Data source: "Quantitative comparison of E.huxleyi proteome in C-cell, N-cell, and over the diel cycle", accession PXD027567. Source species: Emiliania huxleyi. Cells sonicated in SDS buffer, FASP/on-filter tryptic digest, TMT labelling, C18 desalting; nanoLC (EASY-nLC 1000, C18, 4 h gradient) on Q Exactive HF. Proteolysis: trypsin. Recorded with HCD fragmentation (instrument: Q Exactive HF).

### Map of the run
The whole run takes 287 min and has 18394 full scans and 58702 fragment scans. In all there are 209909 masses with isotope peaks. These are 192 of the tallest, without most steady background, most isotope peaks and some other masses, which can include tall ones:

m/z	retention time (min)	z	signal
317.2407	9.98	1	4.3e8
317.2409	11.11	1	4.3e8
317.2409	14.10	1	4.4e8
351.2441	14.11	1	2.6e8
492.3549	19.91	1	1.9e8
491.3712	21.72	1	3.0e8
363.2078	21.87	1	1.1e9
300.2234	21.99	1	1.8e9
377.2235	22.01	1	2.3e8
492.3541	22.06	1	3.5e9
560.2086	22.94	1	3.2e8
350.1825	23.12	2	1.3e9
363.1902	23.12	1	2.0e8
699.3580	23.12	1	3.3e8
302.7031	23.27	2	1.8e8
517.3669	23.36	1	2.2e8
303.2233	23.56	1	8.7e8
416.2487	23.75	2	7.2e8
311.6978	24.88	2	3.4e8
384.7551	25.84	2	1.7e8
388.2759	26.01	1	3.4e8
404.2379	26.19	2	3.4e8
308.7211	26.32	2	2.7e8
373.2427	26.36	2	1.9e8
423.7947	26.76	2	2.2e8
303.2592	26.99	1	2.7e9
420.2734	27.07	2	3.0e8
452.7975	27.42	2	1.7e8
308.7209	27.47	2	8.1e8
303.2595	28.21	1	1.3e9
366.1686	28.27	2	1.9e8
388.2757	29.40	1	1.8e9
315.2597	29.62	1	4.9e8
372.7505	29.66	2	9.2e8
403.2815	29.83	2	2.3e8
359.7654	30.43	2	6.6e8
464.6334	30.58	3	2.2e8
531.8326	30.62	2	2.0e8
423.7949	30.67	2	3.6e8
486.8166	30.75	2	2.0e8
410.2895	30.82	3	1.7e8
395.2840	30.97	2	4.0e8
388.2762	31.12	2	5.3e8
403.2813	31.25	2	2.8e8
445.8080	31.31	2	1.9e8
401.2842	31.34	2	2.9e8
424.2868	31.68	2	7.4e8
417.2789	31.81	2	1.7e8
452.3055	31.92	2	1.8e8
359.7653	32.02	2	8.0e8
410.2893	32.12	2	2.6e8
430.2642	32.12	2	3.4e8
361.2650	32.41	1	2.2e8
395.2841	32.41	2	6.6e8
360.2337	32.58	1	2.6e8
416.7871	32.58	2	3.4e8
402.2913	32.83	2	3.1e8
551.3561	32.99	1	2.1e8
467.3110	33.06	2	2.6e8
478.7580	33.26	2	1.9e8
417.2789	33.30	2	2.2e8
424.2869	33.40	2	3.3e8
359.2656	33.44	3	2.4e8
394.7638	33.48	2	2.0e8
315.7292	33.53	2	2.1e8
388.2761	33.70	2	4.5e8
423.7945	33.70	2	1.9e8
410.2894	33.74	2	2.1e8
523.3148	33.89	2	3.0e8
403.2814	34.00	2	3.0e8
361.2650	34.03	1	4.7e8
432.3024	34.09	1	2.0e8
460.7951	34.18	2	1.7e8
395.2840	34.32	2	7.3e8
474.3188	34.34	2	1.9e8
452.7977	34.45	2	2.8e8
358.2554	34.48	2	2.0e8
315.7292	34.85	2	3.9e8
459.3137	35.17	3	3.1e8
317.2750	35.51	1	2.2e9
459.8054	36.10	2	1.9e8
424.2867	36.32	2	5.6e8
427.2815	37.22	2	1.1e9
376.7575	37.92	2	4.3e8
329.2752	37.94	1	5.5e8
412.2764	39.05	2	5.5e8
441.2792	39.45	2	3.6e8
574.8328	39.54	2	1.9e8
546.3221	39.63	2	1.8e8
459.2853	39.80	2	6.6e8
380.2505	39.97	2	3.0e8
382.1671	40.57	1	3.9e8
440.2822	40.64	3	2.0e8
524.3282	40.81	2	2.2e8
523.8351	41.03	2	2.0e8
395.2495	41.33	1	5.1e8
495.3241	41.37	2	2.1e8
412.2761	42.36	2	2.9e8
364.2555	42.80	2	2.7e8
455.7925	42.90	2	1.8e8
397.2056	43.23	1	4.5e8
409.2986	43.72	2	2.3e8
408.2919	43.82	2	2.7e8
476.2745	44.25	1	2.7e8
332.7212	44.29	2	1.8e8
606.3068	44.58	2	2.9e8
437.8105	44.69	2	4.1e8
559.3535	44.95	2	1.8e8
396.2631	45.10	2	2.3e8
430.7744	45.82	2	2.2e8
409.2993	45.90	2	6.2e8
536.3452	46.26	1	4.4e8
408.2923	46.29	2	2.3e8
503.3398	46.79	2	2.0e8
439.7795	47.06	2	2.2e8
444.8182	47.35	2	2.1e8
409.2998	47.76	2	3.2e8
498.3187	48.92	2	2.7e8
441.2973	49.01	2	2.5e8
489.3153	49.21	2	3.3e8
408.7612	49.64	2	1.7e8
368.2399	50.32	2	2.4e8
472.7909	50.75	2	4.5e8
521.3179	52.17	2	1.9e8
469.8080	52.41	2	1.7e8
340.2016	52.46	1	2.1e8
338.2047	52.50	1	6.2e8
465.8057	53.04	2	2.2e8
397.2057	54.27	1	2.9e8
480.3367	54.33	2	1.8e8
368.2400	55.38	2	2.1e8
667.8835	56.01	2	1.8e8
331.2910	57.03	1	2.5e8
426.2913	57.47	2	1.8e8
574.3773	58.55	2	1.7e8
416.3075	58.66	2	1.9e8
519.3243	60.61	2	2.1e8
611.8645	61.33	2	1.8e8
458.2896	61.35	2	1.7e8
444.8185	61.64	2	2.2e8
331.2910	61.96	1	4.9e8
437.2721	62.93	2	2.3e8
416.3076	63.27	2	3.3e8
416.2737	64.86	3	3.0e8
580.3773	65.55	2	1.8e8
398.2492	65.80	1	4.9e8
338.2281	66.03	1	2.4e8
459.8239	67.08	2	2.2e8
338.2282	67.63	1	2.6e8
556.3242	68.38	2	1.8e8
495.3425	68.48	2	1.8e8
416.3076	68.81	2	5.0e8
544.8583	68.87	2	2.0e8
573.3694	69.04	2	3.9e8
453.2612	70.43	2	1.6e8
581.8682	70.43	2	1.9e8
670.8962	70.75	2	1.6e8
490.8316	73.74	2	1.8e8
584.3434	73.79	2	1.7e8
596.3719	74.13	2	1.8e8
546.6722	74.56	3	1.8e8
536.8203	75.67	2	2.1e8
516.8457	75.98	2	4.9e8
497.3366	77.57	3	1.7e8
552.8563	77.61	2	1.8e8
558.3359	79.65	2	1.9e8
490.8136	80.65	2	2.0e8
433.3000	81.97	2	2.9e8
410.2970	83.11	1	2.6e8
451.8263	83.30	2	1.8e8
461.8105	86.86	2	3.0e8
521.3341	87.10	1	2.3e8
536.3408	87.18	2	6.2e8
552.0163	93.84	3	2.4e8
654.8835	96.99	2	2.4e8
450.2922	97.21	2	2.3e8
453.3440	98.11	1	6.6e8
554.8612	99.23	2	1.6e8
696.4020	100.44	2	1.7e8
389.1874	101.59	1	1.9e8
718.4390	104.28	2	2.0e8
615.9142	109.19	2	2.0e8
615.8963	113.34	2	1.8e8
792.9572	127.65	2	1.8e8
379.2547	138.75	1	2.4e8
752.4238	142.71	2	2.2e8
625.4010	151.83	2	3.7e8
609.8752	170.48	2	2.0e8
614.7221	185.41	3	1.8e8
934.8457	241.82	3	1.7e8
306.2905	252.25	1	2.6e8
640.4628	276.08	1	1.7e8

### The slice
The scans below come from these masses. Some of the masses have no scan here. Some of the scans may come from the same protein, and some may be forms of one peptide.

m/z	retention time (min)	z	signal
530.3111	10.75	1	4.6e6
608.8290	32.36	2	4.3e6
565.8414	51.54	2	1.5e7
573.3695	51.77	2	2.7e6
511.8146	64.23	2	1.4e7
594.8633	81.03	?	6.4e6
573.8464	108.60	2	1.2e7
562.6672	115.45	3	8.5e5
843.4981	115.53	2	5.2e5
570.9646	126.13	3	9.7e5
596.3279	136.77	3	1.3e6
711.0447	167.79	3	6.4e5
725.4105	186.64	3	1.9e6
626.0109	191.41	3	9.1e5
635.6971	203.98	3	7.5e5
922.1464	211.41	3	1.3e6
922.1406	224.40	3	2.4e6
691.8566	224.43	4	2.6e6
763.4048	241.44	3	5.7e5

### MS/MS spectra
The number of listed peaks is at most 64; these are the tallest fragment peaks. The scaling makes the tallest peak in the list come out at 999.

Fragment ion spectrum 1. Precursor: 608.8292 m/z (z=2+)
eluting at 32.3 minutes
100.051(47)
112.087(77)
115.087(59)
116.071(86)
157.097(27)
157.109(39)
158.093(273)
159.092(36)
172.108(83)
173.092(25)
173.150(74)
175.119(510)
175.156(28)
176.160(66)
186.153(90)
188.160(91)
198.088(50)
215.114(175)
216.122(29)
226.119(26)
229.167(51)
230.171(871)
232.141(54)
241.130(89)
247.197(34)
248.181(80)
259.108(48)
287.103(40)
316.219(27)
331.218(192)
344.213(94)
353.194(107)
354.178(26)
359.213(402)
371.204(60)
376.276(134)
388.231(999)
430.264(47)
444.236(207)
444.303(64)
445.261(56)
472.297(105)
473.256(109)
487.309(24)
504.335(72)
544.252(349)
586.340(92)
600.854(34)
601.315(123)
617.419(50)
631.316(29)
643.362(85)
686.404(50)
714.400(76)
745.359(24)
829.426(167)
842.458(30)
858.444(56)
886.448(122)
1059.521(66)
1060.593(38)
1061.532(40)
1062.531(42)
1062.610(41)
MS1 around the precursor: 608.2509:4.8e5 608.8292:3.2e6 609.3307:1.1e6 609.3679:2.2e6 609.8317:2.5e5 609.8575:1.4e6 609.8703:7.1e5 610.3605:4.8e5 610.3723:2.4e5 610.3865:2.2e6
Assigned peaks: 175.119 y1 +R, 232.141 y2 +G, 388.231 y4 +GV, 631.316 y7 +GAD, 745.359 y8 +N, 858.444 y9 +I, 359.213 b1 +[TMT6plex]-E, 472.297 b2 +I, 586.340 b3 +N, 643.362 b4 +G, 714.400 b5 +A, 829.426 b6 +D, 886.448 b7 +G, 157.109 y1-H2O, 158.093 y1-NH3, 215.114 y2-NH3, 371.204 y4-NH3, 331.218 a1, 444.303 a2, 686.404 a5, 157.097 int. GV, 112.087 Imm-R-NH3, 230.171 cleaved tag
Best match: [TMT6plex]-EINGADGVGR
Estimated probability: 0.99
Source protein: Serine hydroxymethyltransferase (EHUX00137_LOCUS44726, A0A7S3TWL3)

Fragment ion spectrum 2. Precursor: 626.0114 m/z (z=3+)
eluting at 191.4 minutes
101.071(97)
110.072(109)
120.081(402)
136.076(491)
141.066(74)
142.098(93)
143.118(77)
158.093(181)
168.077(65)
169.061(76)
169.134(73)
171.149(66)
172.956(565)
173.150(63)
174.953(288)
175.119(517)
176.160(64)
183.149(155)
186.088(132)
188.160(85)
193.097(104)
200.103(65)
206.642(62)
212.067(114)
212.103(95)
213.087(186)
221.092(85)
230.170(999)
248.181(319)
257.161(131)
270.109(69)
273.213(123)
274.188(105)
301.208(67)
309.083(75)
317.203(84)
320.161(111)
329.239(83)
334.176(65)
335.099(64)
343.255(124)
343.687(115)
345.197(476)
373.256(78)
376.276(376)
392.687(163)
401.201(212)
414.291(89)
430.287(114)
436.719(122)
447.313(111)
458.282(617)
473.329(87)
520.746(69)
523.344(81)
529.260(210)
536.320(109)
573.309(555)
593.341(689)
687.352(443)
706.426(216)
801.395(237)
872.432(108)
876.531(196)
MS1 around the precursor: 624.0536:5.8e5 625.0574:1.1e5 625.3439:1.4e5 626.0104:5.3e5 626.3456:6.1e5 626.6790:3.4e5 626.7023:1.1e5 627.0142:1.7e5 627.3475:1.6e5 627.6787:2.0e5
Assigned peaks: 175.119 y1 +R, 274.188 y2 +V, 373.256 y3 +V, 536.320 y4 +Y, 593.341 y5 +G, 706.426 y6 +L, 876.531 y8 +GL, 345.197 b1 +[TMT6plex]-D, 458.282 b2 +L, 573.309 b3 +D, 687.352 b4 +N, 801.395 b5 +N, 872.432 b6 +A, 158.093 y1-NH3, 257.161 y2-NH3, 317.203 a1, 430.287 a2, 186.088 int. NA, 193.097 int. GY-CO, 200.103 int. AQ, 221.092 int. GY, 320.161 int. GYV, 334.176 int. LGY, 101.071 Imm-Q, 136.076 Imm-Y, 230.170 cleaved tag
Best match: [TMT6plex]-DLDNNAQGLLGYVVR
Estimated probability: 0.99
Source protein: Malate synthase (EHUX00137_LOCUS5216, A0A7S3W189)

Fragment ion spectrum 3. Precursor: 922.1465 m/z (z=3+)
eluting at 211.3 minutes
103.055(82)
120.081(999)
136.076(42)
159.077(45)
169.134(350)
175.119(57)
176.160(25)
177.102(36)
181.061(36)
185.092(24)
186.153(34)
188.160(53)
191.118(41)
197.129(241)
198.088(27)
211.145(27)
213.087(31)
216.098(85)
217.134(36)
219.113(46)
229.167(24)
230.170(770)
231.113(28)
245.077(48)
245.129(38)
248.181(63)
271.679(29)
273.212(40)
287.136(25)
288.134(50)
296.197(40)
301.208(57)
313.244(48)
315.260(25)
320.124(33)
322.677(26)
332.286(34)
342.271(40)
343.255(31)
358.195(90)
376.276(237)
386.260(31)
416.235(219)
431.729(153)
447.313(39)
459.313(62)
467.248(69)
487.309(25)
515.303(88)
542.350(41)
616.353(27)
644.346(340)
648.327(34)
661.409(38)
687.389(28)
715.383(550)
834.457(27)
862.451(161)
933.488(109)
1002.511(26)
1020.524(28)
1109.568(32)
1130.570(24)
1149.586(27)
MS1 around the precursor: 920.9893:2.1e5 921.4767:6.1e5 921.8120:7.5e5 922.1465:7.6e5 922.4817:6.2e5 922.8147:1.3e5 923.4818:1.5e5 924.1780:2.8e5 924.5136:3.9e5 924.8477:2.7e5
Assigned peaks: 376.276 y1 +K[TMT6plex], 301.208 b1 +[TMT6plex]-A, 416.235 b2 +D, 515.303 b3 +V, 644.346 b4 +E, 715.383 b5 +A, 862.451 b6 +F, 933.488 b7 +A, 1020.524 b8 +S, 459.313 y2-CH4SO, 661.409 y4-CH4SO, 1109.568 y8-CH4SO, 1002.511 b8-H2O, 1130.570 b9-H2O, 273.212 a1, 487.309 a3, 616.353 a4, 687.389 a5, 834.457 a6, 159.077 int. AS, 169.134 int. PV-CO, 191.118 int. AF-CO, 197.129 int. PV, 198.088 int. SQ-H2O, 216.098 int. SQ, 217.134 int. FP-CO, 219.113 int. AF, 245.077 int. DE, 245.129 int. FP, 287.136 int. ASQ, 296.197 int. PVV, 320.124 int. GFD, 120.081 Imm-F, 230.170 cleaved tag
Best match: [TMT6plex]-ADVEAFASQFPVVGFDETTM[Oxidation]K[TMT6plex] selected as M+1
Estimated probability: 0.85
Source protein: Serine hydroxymethyltransferase (EHUX00137_LOCUS44726, A0A7S3TWL3)

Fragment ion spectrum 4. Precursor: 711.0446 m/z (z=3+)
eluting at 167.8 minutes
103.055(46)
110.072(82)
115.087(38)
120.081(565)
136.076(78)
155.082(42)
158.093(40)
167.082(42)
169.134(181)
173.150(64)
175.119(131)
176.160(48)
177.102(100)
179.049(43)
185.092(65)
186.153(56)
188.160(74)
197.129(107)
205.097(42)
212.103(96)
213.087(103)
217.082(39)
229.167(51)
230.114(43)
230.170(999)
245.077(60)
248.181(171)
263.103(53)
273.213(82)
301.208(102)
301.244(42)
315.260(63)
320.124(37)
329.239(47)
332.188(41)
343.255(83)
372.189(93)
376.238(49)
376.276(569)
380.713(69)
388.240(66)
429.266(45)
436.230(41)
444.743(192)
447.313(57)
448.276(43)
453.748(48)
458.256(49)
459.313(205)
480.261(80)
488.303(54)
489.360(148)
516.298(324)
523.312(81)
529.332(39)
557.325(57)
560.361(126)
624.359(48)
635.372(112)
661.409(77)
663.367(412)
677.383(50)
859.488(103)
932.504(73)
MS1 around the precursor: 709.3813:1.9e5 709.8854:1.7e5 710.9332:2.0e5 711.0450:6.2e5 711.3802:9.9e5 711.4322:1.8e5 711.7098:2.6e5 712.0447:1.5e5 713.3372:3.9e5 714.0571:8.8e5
Assigned peaks: 376.276 y1 +K[TMT6plex], 523.312 y2 +M[Oxidation], 624.359 y3 +T, 301.208 b1 +[TMT6plex]-A, 388.240 b2 +S, 516.298 b3 +Q, 663.367 b4 +F, 859.488 b6 +PV, 459.313 y2-CH4SO, 560.361 y3-CH4SO, 661.409 y4-CH4SO, 273.213 a1, 488.303 a3, 635.372 a4, 320.124 int. GFD, 120.081 Imm-F, 230.170 cleaved tag
Best match: [TMT6plex]-ASQFPVVGFDETTM[Oxidation]K[TMT6plex]
Estimated probability: 0.99
Source protein: Serine hydroxymethyltransferase (EHUX00137_LOCUS44726, A0A7S3TWL3)

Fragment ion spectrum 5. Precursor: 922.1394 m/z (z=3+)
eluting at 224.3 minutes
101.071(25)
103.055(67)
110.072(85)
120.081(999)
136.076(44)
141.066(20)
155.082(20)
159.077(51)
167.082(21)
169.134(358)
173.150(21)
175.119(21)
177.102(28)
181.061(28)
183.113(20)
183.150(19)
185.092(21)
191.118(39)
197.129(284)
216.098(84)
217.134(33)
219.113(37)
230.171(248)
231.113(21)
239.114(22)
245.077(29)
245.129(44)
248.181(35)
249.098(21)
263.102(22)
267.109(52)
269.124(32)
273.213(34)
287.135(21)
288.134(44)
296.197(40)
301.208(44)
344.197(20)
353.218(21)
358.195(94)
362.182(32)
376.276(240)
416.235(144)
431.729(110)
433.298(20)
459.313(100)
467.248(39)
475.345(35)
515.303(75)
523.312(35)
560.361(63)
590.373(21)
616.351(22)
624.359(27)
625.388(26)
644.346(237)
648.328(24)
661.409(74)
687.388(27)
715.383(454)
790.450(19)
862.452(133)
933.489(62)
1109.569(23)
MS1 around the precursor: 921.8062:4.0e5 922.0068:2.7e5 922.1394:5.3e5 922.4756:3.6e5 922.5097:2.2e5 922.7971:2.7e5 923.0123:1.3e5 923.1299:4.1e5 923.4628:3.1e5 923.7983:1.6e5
Assigned peaks: 376.276 y1 +K[TMT6plex], 523.312 y2 +M[Oxidation], 624.359 y3 +T, 301.208 b1 +[TMT6plex]-A, 416.235 b2 +D, 515.303 b3 +V, 644.346 b4 +E, 715.383 b5 +A, 862.452 b6 +F, 933.489 b7 +A, 459.313 y2-CH4SO, 560.361 y3-CH4SO, 661.409 y4-CH4SO, 790.450 y5-CH4SO, 1109.569 y8-CH4SO, 273.213 a1, 616.351 a4, 687.388 a5, 141.066 int. AS-H2O, 159.077 int. AS, 169.134 int. PV-CO, 191.118 int. AF-CO, 197.129 int. PV, 216.098 int. SQ, 217.134 int. FP-CO, 219.113 int. AF, 245.077 int. DE, 245.129 int. FP, 263.102 int. FD, 269.124 int. ASQ-H2O, 287.135 int. ASQ, 296.197 int. PVV, 344.197 int. FPV, 353.218 int. PVVG, 101.071 Imm-Q, 120.081 Imm-F, 230.171 cleaved tag
Best match: [TMT6plex]-ADVEAFASQFPVVGFDETTM[Oxidation]K[TMT6plex] selected as M+1
Estimated probability: 0.99
Source protein: Serine hydroxymethyltransferase (EHUX00137_LOCUS44726, A0A7S3TWL3)

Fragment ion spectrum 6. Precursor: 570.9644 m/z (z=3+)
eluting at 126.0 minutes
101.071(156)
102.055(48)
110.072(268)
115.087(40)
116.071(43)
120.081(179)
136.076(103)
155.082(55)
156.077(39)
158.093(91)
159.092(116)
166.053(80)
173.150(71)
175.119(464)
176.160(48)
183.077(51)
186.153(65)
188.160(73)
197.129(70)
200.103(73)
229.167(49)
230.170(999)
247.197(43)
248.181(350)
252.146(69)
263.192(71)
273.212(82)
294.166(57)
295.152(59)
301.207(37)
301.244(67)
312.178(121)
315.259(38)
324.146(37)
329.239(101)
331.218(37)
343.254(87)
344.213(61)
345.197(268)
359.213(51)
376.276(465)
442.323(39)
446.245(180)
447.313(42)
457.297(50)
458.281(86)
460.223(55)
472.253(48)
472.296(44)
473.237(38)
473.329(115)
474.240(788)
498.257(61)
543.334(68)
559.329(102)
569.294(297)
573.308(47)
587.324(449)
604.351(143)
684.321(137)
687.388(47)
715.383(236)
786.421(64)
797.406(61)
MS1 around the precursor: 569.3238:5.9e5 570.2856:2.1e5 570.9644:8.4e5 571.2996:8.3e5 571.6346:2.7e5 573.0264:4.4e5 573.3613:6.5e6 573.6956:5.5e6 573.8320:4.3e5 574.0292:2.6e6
Assigned peaks: 175.119 y1 +R, 312.178 y2 +H, 498.257 y3 +W, 569.294 y4 +A, 684.321 y5 +D, 797.406 y6 +L, 345.197 b1 +[TMT6plex]-D, 474.240 b2 +E, 587.324 b3 +L, 715.383 b4 +Q, 786.421 b5 +A, 158.093 y1-NH3, 294.166 y2-H2O, 295.152 y2-NH3, 446.245 a2, 559.329 a3, 687.388 a4, 200.103 int. QA, 324.146 int. WH, 101.071 Imm-Q, 102.055 Imm-E, 110.072 Imm-H, 159.092 Imm-W, 230.170 cleaved tag
Best match: [TMT6plex]-DELQAQLDAWHR
Estimated probability: 0.99
Source protein: Malate synthase (EHUX00137_LOCUS5216, A0A7S3W189)

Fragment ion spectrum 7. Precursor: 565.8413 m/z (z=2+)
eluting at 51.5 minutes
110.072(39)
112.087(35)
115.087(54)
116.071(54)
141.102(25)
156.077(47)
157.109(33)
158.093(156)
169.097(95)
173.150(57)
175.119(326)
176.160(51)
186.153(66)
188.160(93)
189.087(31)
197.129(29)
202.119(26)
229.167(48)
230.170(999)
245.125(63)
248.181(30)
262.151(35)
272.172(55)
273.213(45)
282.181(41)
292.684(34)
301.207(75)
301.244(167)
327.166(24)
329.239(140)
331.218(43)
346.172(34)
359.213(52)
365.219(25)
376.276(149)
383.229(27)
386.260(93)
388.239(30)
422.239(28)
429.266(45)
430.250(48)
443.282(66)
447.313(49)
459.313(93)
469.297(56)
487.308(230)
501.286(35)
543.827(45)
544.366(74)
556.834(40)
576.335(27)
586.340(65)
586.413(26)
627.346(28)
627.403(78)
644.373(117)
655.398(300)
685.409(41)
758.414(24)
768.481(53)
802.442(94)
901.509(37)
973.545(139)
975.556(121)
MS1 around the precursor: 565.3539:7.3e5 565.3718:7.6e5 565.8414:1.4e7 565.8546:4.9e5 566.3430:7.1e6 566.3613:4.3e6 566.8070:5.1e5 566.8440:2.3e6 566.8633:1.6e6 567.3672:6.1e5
Assigned peaks: 175.119 y1 +R, 262.151 y2 +S, 644.373 y6, 802.442 y8 +GT, 329.239 b1 +[TMT6plex]-V, 386.260 b2 +G, 487.308 b3 +T, 655.398 b5 +PA, 768.481 b6 +L, 157.109 y1-H2O, 158.093 y1-NH3, 245.125 y2-NH3, 346.172 y3-NH3, 627.346 y6-NH3, 469.297 b3-H2O, 301.244 a1, 459.313 a3, 627.403 a5, 556.834 precursor-H2O 2+, 282.181 int. PAL, 327.166 int. GTPA, 383.229 int. TPAL, 112.087 Imm-R-NH3, 230.170 cleaved tag
Best match: [TMT6plex]-VGTPALTSR
Estimated probability: 0.99
Source protein: Serine hydroxymethyltransferase (EHUX00137_LOCUS44726, A0A7S3TWL3)

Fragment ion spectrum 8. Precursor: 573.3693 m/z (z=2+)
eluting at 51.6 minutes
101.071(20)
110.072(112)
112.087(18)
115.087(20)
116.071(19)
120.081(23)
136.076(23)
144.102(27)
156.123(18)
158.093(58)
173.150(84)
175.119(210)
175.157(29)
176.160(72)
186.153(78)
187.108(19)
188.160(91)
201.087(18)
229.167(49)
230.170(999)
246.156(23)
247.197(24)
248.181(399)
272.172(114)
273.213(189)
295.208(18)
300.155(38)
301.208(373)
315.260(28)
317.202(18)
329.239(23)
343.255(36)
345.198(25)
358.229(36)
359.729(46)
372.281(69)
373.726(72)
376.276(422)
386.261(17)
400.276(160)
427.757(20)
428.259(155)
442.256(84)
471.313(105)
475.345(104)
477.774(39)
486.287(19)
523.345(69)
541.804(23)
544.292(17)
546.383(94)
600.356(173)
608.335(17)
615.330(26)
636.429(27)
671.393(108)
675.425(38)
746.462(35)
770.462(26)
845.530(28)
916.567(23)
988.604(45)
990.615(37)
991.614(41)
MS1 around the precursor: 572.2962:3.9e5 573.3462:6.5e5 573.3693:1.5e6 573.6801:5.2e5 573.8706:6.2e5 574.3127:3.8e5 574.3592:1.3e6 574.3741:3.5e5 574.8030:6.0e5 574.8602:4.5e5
Assigned peaks: 376.276 y1 +K[TMT6plex], 475.345 y2 +V, 546.383 y3 +A, 675.425 y4 +E, 746.462 y5 +A, 845.530 y6 +V, 301.208 b1 +[TMT6plex]-A, 400.276 b2 +V, 471.313 b3 +A, 600.356 b4 +E, 671.393 b5 +A, 770.462 b6 +V, 273.213 a1, 372.281 a2, 300.155 int. VAE, 230.170 cleaved tag
Best match: [TMT6plex]-AVAEAVK[TMT6plex]
Estimated probability: 0.90
Source protein: Uncharacterized protein (EHUX00137_LOCUS39113, A0A7S3TKC3)

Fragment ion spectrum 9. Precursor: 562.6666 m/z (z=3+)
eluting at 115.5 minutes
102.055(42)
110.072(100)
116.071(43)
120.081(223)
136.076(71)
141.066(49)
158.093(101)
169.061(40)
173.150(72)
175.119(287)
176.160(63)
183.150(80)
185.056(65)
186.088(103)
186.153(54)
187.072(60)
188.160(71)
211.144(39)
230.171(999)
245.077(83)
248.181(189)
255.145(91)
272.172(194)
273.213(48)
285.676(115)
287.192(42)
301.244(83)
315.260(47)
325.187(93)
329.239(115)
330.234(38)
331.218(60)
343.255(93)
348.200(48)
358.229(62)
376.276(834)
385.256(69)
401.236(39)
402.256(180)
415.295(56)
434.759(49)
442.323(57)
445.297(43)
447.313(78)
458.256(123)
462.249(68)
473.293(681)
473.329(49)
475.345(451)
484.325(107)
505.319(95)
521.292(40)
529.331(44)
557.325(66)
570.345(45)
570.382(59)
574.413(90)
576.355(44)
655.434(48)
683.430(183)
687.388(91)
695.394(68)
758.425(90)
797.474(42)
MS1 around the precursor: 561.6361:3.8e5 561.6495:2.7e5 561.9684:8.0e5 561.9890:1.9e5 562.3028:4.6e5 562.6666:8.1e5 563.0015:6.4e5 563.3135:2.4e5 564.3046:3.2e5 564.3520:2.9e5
Assigned peaks: 376.276 y1 +K[TMT6plex], 475.345 y2 +V, 574.413 y3 +V, 331.218 b1 +[TMT6plex]-T, 402.256 b2 +A, 473.293 b3 +A, 570.345 b4 +P, 683.430 b5 +I, 797.474 b6 +N, 401.236 y5-NH3 2+, 445.297 a3, 655.434 a5, 325.187 int. PIN, 102.055 Imm-E, 230.171 cleaved tag
Best match: [TMT6plex]-TAAPINADEVVK[TMT6plex]
Estimated probability: 0.99
Source protein: Uncharacterized protein (EHUX00137_LOCUS39113, A0A7S3TKC3)
Probably co-isolated: [TMT6plex]-GNGVDDNDALVLPR/3 at m/z 561.97, with 175.119 y1, 272.172 y2, 385.256 y3, 458.256 b3, 484.325 y4, 557.325 b4

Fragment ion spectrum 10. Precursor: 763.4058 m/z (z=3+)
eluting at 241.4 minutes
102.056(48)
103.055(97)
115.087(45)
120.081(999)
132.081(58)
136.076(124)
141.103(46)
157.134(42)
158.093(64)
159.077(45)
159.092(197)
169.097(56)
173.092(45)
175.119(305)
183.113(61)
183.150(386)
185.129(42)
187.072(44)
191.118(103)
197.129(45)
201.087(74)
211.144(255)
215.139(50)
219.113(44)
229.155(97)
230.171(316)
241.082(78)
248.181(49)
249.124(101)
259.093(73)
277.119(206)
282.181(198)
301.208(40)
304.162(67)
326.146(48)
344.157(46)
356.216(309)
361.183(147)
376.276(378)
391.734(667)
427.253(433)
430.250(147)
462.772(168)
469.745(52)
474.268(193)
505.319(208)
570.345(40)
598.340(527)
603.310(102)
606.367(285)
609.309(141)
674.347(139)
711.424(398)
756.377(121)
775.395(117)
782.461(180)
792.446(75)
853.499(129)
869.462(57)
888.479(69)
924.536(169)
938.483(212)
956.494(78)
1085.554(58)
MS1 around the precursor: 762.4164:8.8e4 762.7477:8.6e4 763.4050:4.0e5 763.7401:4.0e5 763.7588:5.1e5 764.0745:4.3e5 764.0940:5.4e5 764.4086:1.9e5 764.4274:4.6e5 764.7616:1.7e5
Assigned peaks: 175.119 y1 +R, 304.162 y2 +E, 361.183 y3 +G, 474.268 y4 +L, 603.310 y5 +E, 674.347 y6 +A, 775.395 y7 +T, 888.479 y8 +L, 609.309 y11 2+ +EEA, 301.208 b1 +[TMT6plex]-A, 430.250 b2 +E, 598.340 b4 +PA, 711.424 b5 +L, 782.461 b6 +A, 853.499 b7 +A, 924.536 b8 +A, 158.093 y1-NH3, 344.157 y3-NH3, 570.345 a4, 282.181 int. PAL, 102.056 Imm-E, 120.081 Imm-F, 230.171 cleaved tag
Best match: [TMT6plex]-AEPALAAAFEEALTAELGER
Estimated probability: 0.99
Source protein: Putative mitochondrial chaperone BCS1 (EMIHUDRAFT_369425, R1DYJ2)

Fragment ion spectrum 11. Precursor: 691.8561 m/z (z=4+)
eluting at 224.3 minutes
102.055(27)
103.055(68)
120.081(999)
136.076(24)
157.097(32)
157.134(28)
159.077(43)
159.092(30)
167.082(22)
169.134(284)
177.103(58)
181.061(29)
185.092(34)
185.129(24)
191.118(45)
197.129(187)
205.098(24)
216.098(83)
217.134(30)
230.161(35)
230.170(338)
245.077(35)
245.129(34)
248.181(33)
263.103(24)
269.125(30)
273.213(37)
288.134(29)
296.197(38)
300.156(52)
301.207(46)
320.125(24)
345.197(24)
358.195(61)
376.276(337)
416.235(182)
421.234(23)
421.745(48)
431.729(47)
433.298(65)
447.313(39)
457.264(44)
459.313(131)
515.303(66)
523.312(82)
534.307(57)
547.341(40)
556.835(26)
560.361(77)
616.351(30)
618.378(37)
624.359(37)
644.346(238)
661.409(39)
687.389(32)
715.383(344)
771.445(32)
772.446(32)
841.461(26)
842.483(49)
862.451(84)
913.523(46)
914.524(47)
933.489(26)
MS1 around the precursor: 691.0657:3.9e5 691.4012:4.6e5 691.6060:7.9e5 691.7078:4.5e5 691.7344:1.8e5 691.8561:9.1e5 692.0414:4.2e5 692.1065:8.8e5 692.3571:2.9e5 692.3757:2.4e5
Assigned peaks: 376.276 y1 +K[TMT6plex], 523.312 y2 +M[Oxidation], 624.359 y3 +T, 301.207 b1 +[TMT6plex]-A, 416.235 b2 +D, 515.303 b3 +V, 644.346 b4 +E, 715.383 b5 +A, 862.451 b6 +F, 933.489 b7 +A, 459.313 y2-CH4SO, 560.361 y3-CH4SO, 661.409 y4-CH4SO, 273.213 a1, 616.351 a4, 687.389 a5, 157.097 int. VG, 159.077 int. AS, 169.134 int. PV-CO, 177.103 int. GF-CO, 197.129 int. PV, 205.098 int. GF, 216.098 int. SQ, 217.134 int. FP-CO, 245.077 int. DE, 245.129 int. FP, 263.103 int. FD, 296.197 int. PVV, 300.156 int. VEA, 320.125 int. GFD, 102.055 Imm-E, 120.081 Imm-F, 230.170 cleaved tag
Best match: [TMT6plex]-ADVEAFASQFPVVGFDETTM[Oxidation]K[TMT6plex] selected as M+1
Estimated probability: 0.99
Source protein: Serine hydroxymethyltransferase (EHUX00137_LOCUS44726, A0A7S3TWL3)

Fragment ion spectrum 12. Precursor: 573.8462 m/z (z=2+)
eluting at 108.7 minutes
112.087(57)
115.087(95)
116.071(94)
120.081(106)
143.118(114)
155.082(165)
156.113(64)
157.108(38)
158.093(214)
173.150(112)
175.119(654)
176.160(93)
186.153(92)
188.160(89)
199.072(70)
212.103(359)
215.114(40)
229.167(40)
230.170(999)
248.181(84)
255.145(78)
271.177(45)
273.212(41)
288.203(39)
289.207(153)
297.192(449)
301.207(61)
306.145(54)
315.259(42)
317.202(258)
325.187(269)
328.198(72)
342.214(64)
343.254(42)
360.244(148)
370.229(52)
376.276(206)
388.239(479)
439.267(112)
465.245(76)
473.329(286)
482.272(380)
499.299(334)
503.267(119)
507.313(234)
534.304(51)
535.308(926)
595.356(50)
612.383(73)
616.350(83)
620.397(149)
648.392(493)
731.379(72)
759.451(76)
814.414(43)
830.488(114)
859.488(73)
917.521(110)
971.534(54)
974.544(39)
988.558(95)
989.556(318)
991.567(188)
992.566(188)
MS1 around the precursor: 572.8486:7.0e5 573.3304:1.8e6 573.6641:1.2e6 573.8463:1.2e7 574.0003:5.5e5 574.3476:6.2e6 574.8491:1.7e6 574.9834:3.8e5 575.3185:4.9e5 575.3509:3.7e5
Assigned peaks: 175.119 y1 +R, 288.203 y2 +I, 499.299 y5 +PGG, 612.383 y6 +I, 759.451 y7 +F, 830.488 y8 +A, 317.202 b1 +[TMT6plex]-S, 388.239 b2 +A, 535.308 b3 +F, 648.392 b4 +I, 859.488 b7 +PGG, 157.108 y1-H2O, 158.093 y1-NH3, 271.177 y2-NH3, 328.198 y3-NH3, 482.272 y5-NH3, 595.356 y6-NH3, 370.229 b2-H2O, 289.207 a1, 360.244 a2, 507.313 a3, 620.397 a4, 155.082 int. PG, 212.103 int. PGG, 325.187 int. IPGG, 112.087 Imm-R-NH3, 120.081 Imm-F, 230.170 cleaved tag
Best match: [TMT6plex]-SAFIPGGIR
Estimated probability: 0.99
Source protein: Serine hydroxymethyltransferase (EHUX00137_LOCUS44726, A0A7S3TWL3)

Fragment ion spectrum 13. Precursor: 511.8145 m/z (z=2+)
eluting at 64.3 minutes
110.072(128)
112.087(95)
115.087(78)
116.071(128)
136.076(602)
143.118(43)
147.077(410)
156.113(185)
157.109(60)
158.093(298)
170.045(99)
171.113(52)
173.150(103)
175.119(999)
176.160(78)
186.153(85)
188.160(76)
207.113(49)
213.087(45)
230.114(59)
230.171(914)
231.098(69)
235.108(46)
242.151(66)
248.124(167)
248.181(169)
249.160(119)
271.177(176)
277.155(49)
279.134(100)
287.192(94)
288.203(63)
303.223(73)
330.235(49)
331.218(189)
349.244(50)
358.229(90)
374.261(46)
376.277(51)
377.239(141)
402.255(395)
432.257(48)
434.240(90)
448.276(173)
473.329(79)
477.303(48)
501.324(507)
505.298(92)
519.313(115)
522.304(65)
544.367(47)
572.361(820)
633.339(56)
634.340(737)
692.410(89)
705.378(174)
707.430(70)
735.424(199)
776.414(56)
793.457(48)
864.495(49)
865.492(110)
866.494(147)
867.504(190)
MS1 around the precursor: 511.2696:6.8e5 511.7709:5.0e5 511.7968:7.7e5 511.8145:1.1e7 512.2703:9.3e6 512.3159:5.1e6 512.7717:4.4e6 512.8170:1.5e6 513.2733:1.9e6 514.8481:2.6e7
Assigned peaks: no ion series assigned
Best match: unidentified

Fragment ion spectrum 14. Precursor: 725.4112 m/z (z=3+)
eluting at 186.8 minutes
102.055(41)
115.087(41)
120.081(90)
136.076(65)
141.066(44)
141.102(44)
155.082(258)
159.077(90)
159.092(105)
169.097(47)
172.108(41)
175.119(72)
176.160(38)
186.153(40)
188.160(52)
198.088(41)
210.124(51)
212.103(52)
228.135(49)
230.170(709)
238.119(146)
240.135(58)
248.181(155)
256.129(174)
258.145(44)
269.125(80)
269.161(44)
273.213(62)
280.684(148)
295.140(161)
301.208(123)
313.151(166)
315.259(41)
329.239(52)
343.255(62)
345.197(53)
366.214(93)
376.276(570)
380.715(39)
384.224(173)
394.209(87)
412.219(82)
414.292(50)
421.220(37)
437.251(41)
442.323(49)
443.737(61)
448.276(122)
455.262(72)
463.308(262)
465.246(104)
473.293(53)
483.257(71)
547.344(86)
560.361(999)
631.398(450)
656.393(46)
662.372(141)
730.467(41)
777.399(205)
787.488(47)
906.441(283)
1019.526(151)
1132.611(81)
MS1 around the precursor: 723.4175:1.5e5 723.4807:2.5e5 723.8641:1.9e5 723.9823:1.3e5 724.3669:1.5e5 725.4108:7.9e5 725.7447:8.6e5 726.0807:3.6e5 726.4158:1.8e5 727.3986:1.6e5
Assigned peaks: 376.276 y1 +K[TMT6plex], 463.308 y2 +S, 560.361 y3 +P, 280.684 y3 2+, 631.398 y4 +A, 730.467 y5 +V, 787.488 y6 +G, 301.208 b1 +[TMT6plex]-A, 448.276 b2 +F, 547.344 b3 +V, 662.372 b4 +D, 777.399 b5 +D, 906.441 b6 +E, 1019.526 b7 +L, 1132.611 b8 +L, 273.213 a1, 141.066 int. GT-H2O, 141.102 int. AP-CO, 155.082 int. PG, 159.077 int. GT, 169.097 int. AP, 228.135 int. GVA, 238.119 int. PGT-H2O, 240.135 int. TGV-H2O, 256.129 int. PGT, 258.145 int. TGV, 313.151 int. PGTG, 412.219 int. PGTGV, 483.257 int. PGTGVA, 102.055 Imm-E, 120.081 Imm-F, 230.170 cleaved tag
Best match: [TMT6plex]-AFVDDELLPGTGVAPSK[TMT6plex]
Estimated probability: 0.99
Source protein: Malate synthase (EHUX00137_LOCUS5216, A0A7S3W189)

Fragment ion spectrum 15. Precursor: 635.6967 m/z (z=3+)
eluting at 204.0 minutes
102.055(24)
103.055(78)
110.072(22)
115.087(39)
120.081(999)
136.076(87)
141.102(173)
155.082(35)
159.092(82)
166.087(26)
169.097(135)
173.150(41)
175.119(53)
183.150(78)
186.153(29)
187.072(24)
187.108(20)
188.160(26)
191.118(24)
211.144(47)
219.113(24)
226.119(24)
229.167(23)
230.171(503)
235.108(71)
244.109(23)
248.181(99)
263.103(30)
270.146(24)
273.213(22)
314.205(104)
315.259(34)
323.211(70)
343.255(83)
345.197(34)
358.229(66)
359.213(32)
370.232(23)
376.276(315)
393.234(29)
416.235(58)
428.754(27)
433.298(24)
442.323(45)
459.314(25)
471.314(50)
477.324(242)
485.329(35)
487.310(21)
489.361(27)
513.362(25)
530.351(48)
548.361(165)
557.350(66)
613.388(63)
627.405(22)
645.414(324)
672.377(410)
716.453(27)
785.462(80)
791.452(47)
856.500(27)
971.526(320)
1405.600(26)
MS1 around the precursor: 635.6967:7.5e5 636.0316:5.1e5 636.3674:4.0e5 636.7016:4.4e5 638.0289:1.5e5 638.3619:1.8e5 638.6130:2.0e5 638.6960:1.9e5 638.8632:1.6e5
Assigned peaks: 376.276 y1 +K[TMT6plex], 477.324 y2 +T, 548.361 y3 +A, 645.414 y4 +P, 323.211 y4 2+, 716.453 y5 +A, 343.255 b1 +[TMT6plex]-L, 442.323 b2 +V, 557.350 b3 +D, 672.377 b4 +D, 785.462 b5 +I, 856.500 b6 +A, 971.526 b7 +D, 459.314 y2-H2O, 530.351 y3-H2O, 627.405 y4-H2O, 314.205 y4-H2O 2+, 315.259 a1, 141.102 int. AP-CO, 169.097 int. AP, 187.072 int. AD, 191.118 int. FA-CO, 219.113 int. FA, 235.108 int. DF-CO, 263.103 int. DF, 270.146 int. PAT, 120.081 Imm-F, 230.171 cleaved tag
Best match: [TMT6plex]-LVDDIADFAAPATK[TMT6plex]
Estimated probability: 0.99
Source protein: Putative mitochondrial chaperone BCS1 (EMIHUDRAFT_369425, R1DYJ2)

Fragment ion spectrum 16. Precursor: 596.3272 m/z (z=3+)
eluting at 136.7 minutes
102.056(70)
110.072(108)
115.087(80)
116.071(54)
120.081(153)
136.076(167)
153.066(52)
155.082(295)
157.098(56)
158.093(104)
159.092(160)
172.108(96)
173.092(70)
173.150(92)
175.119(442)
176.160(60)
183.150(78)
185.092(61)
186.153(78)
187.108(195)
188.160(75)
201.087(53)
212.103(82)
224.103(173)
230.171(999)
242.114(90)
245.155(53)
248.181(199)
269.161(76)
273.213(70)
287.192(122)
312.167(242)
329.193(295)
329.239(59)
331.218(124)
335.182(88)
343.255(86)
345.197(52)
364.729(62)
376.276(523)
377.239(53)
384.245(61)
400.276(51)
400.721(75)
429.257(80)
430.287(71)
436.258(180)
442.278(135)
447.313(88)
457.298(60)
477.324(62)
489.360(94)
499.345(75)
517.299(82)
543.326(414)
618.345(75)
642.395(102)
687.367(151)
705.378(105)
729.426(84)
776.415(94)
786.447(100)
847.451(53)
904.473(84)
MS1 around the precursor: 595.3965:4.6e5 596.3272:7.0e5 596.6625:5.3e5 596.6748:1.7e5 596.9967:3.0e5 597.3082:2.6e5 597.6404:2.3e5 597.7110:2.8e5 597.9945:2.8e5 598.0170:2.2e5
Assigned peaks: 175.119 y1 +R, 329.193 y3 +PG, 442.278 y4 +L, 543.326 y5 +T, 642.395 y6 +V, 729.426 y7 +S, 786.447 y8 +G, 331.218 b1 +[TMT6plex]-T, 517.299 b2 +W, 618.345 b3 +T, 705.378 b4 +S, 776.415 b5 +A, 847.451 b6 +A, 904.473 b7 +G, 158.093 y1-NH3, 312.167 y3-NH3, 687.367 b4-H2O, 212.103 int. GPG, 224.103 int. PGS-H2O, 242.114 int. PGS, 159.092 Imm-W, 230.171 cleaved tag
Best match: [TMT6plex]-TWTSAAGPGSVTLPGR
Estimated probability: 0.99
Source protein: Malate synthase (EHUX00137_LOCUS5216, A0A7S3W189)

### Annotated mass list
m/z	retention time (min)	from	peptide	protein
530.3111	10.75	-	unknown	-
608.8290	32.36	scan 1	[TMT6plex]-EINGADGVGR	Serine hydroxymethyltransferase (A0A7S3TWL3)
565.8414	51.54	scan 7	[TMT6plex]-VGTPALTSR	Serine hydroxymethyltransferase (A0A7S3TWL3)
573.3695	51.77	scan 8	[TMT6plex]-AVAEAVK[TMT6plex]	Uncharacterized protein (A0A7S3TKC3)
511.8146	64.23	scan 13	unknown	-
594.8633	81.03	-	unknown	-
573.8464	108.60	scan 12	[TMT6plex]-SAFIPGGIR	Serine hydroxymethyltransferase (A0A7S3TWL3)
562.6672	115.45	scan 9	[TMT6plex]-TAAPINADEVVK[TMT6plex]	Uncharacterized protein (A0A7S3TKC3)
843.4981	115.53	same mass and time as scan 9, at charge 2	[TMT6plex]-TAAPINADEVVK[TMT6plex]	Uncharacterized protein (A0A7S3TKC3)
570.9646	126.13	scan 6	[TMT6plex]-DELQAQLDAWHR	Malate synthase (A0A7S3W189)
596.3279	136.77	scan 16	[TMT6plex]-TWTSAAGPGSVTLPGR	Malate synthase (A0A7S3W189)
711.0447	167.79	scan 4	[TMT6plex]-ASQFPVVGFDETTM[Oxidation]K[TMT6plex]	Serine hydroxymethyltransferase (A0A7S3TWL3)
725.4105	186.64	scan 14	[TMT6plex]-AFVDDELLPGTGVAPSK[TMT6plex]	Malate synthase (A0A7S3W189)
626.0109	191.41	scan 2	[TMT6plex]-DLDNNAQGLLGYVVR	Malate synthase (A0A7S3W189)
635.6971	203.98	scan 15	[TMT6plex]-LVDDIADFAAPATK[TMT6plex]	Putative mitochondrial chaperone BCS1 (R1DYJ2)
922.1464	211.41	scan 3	[TMT6plex]-ADVEAFASQFPVVGFDETTM[Oxidation]K[TMT6plex] selected as M+1	Serine hydroxymethyltransferase (A0A7S3TWL3)
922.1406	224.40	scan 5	[TMT6plex]-ADVEAFASQFPVVGFDETTM[Oxidation]K[TMT6plex] selected as M+1	Serine hydroxymethyltransferase (A0A7S3TWL3)
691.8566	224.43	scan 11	[TMT6plex]-ADVEAFASQFPVVGFDETTM[Oxidation]K[TMT6plex] selected as M+1	Serine hydroxymethyltransferase (A0A7S3TWL3)
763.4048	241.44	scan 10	[TMT6plex]-AEPALAAAFEEALTAELGER	Putative mitochondrial chaperone BCS1 (R1DYJ2)

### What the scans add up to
- Scans 1, 3, 4, 5, 7, 11 and 12: 5 peptides of Serine hydroxymethyltransferase (EHUX00137_LOCUS44726, A0A7S3TWL3). These scans cover residues 426-443, 466-475 and 497-517 of its 519 residues.
- Scans 2, 6, 14 and 16: 4 peptides of Malate synthase (EHUX00137_LOCUS5216, A0A7S3W189). These scans cover residues 56-72, 96-107, 359-374 and 643-657 of its 809 residues.
- Scans 8 and 9: 2 peptides of Uncharacterized protein (EHUX00137_LOCUS39113, A0A7S3TKC3). These scans cover residues 136-154 of its 284 residues.
- Scans 10 and 15: 2 peptides of Putative mitochondrial chaperone BCS1 (EMIHUDRAFT_369425, R1DYJ2). These scans cover residues 199-212 and 368-387 of its 480 residues.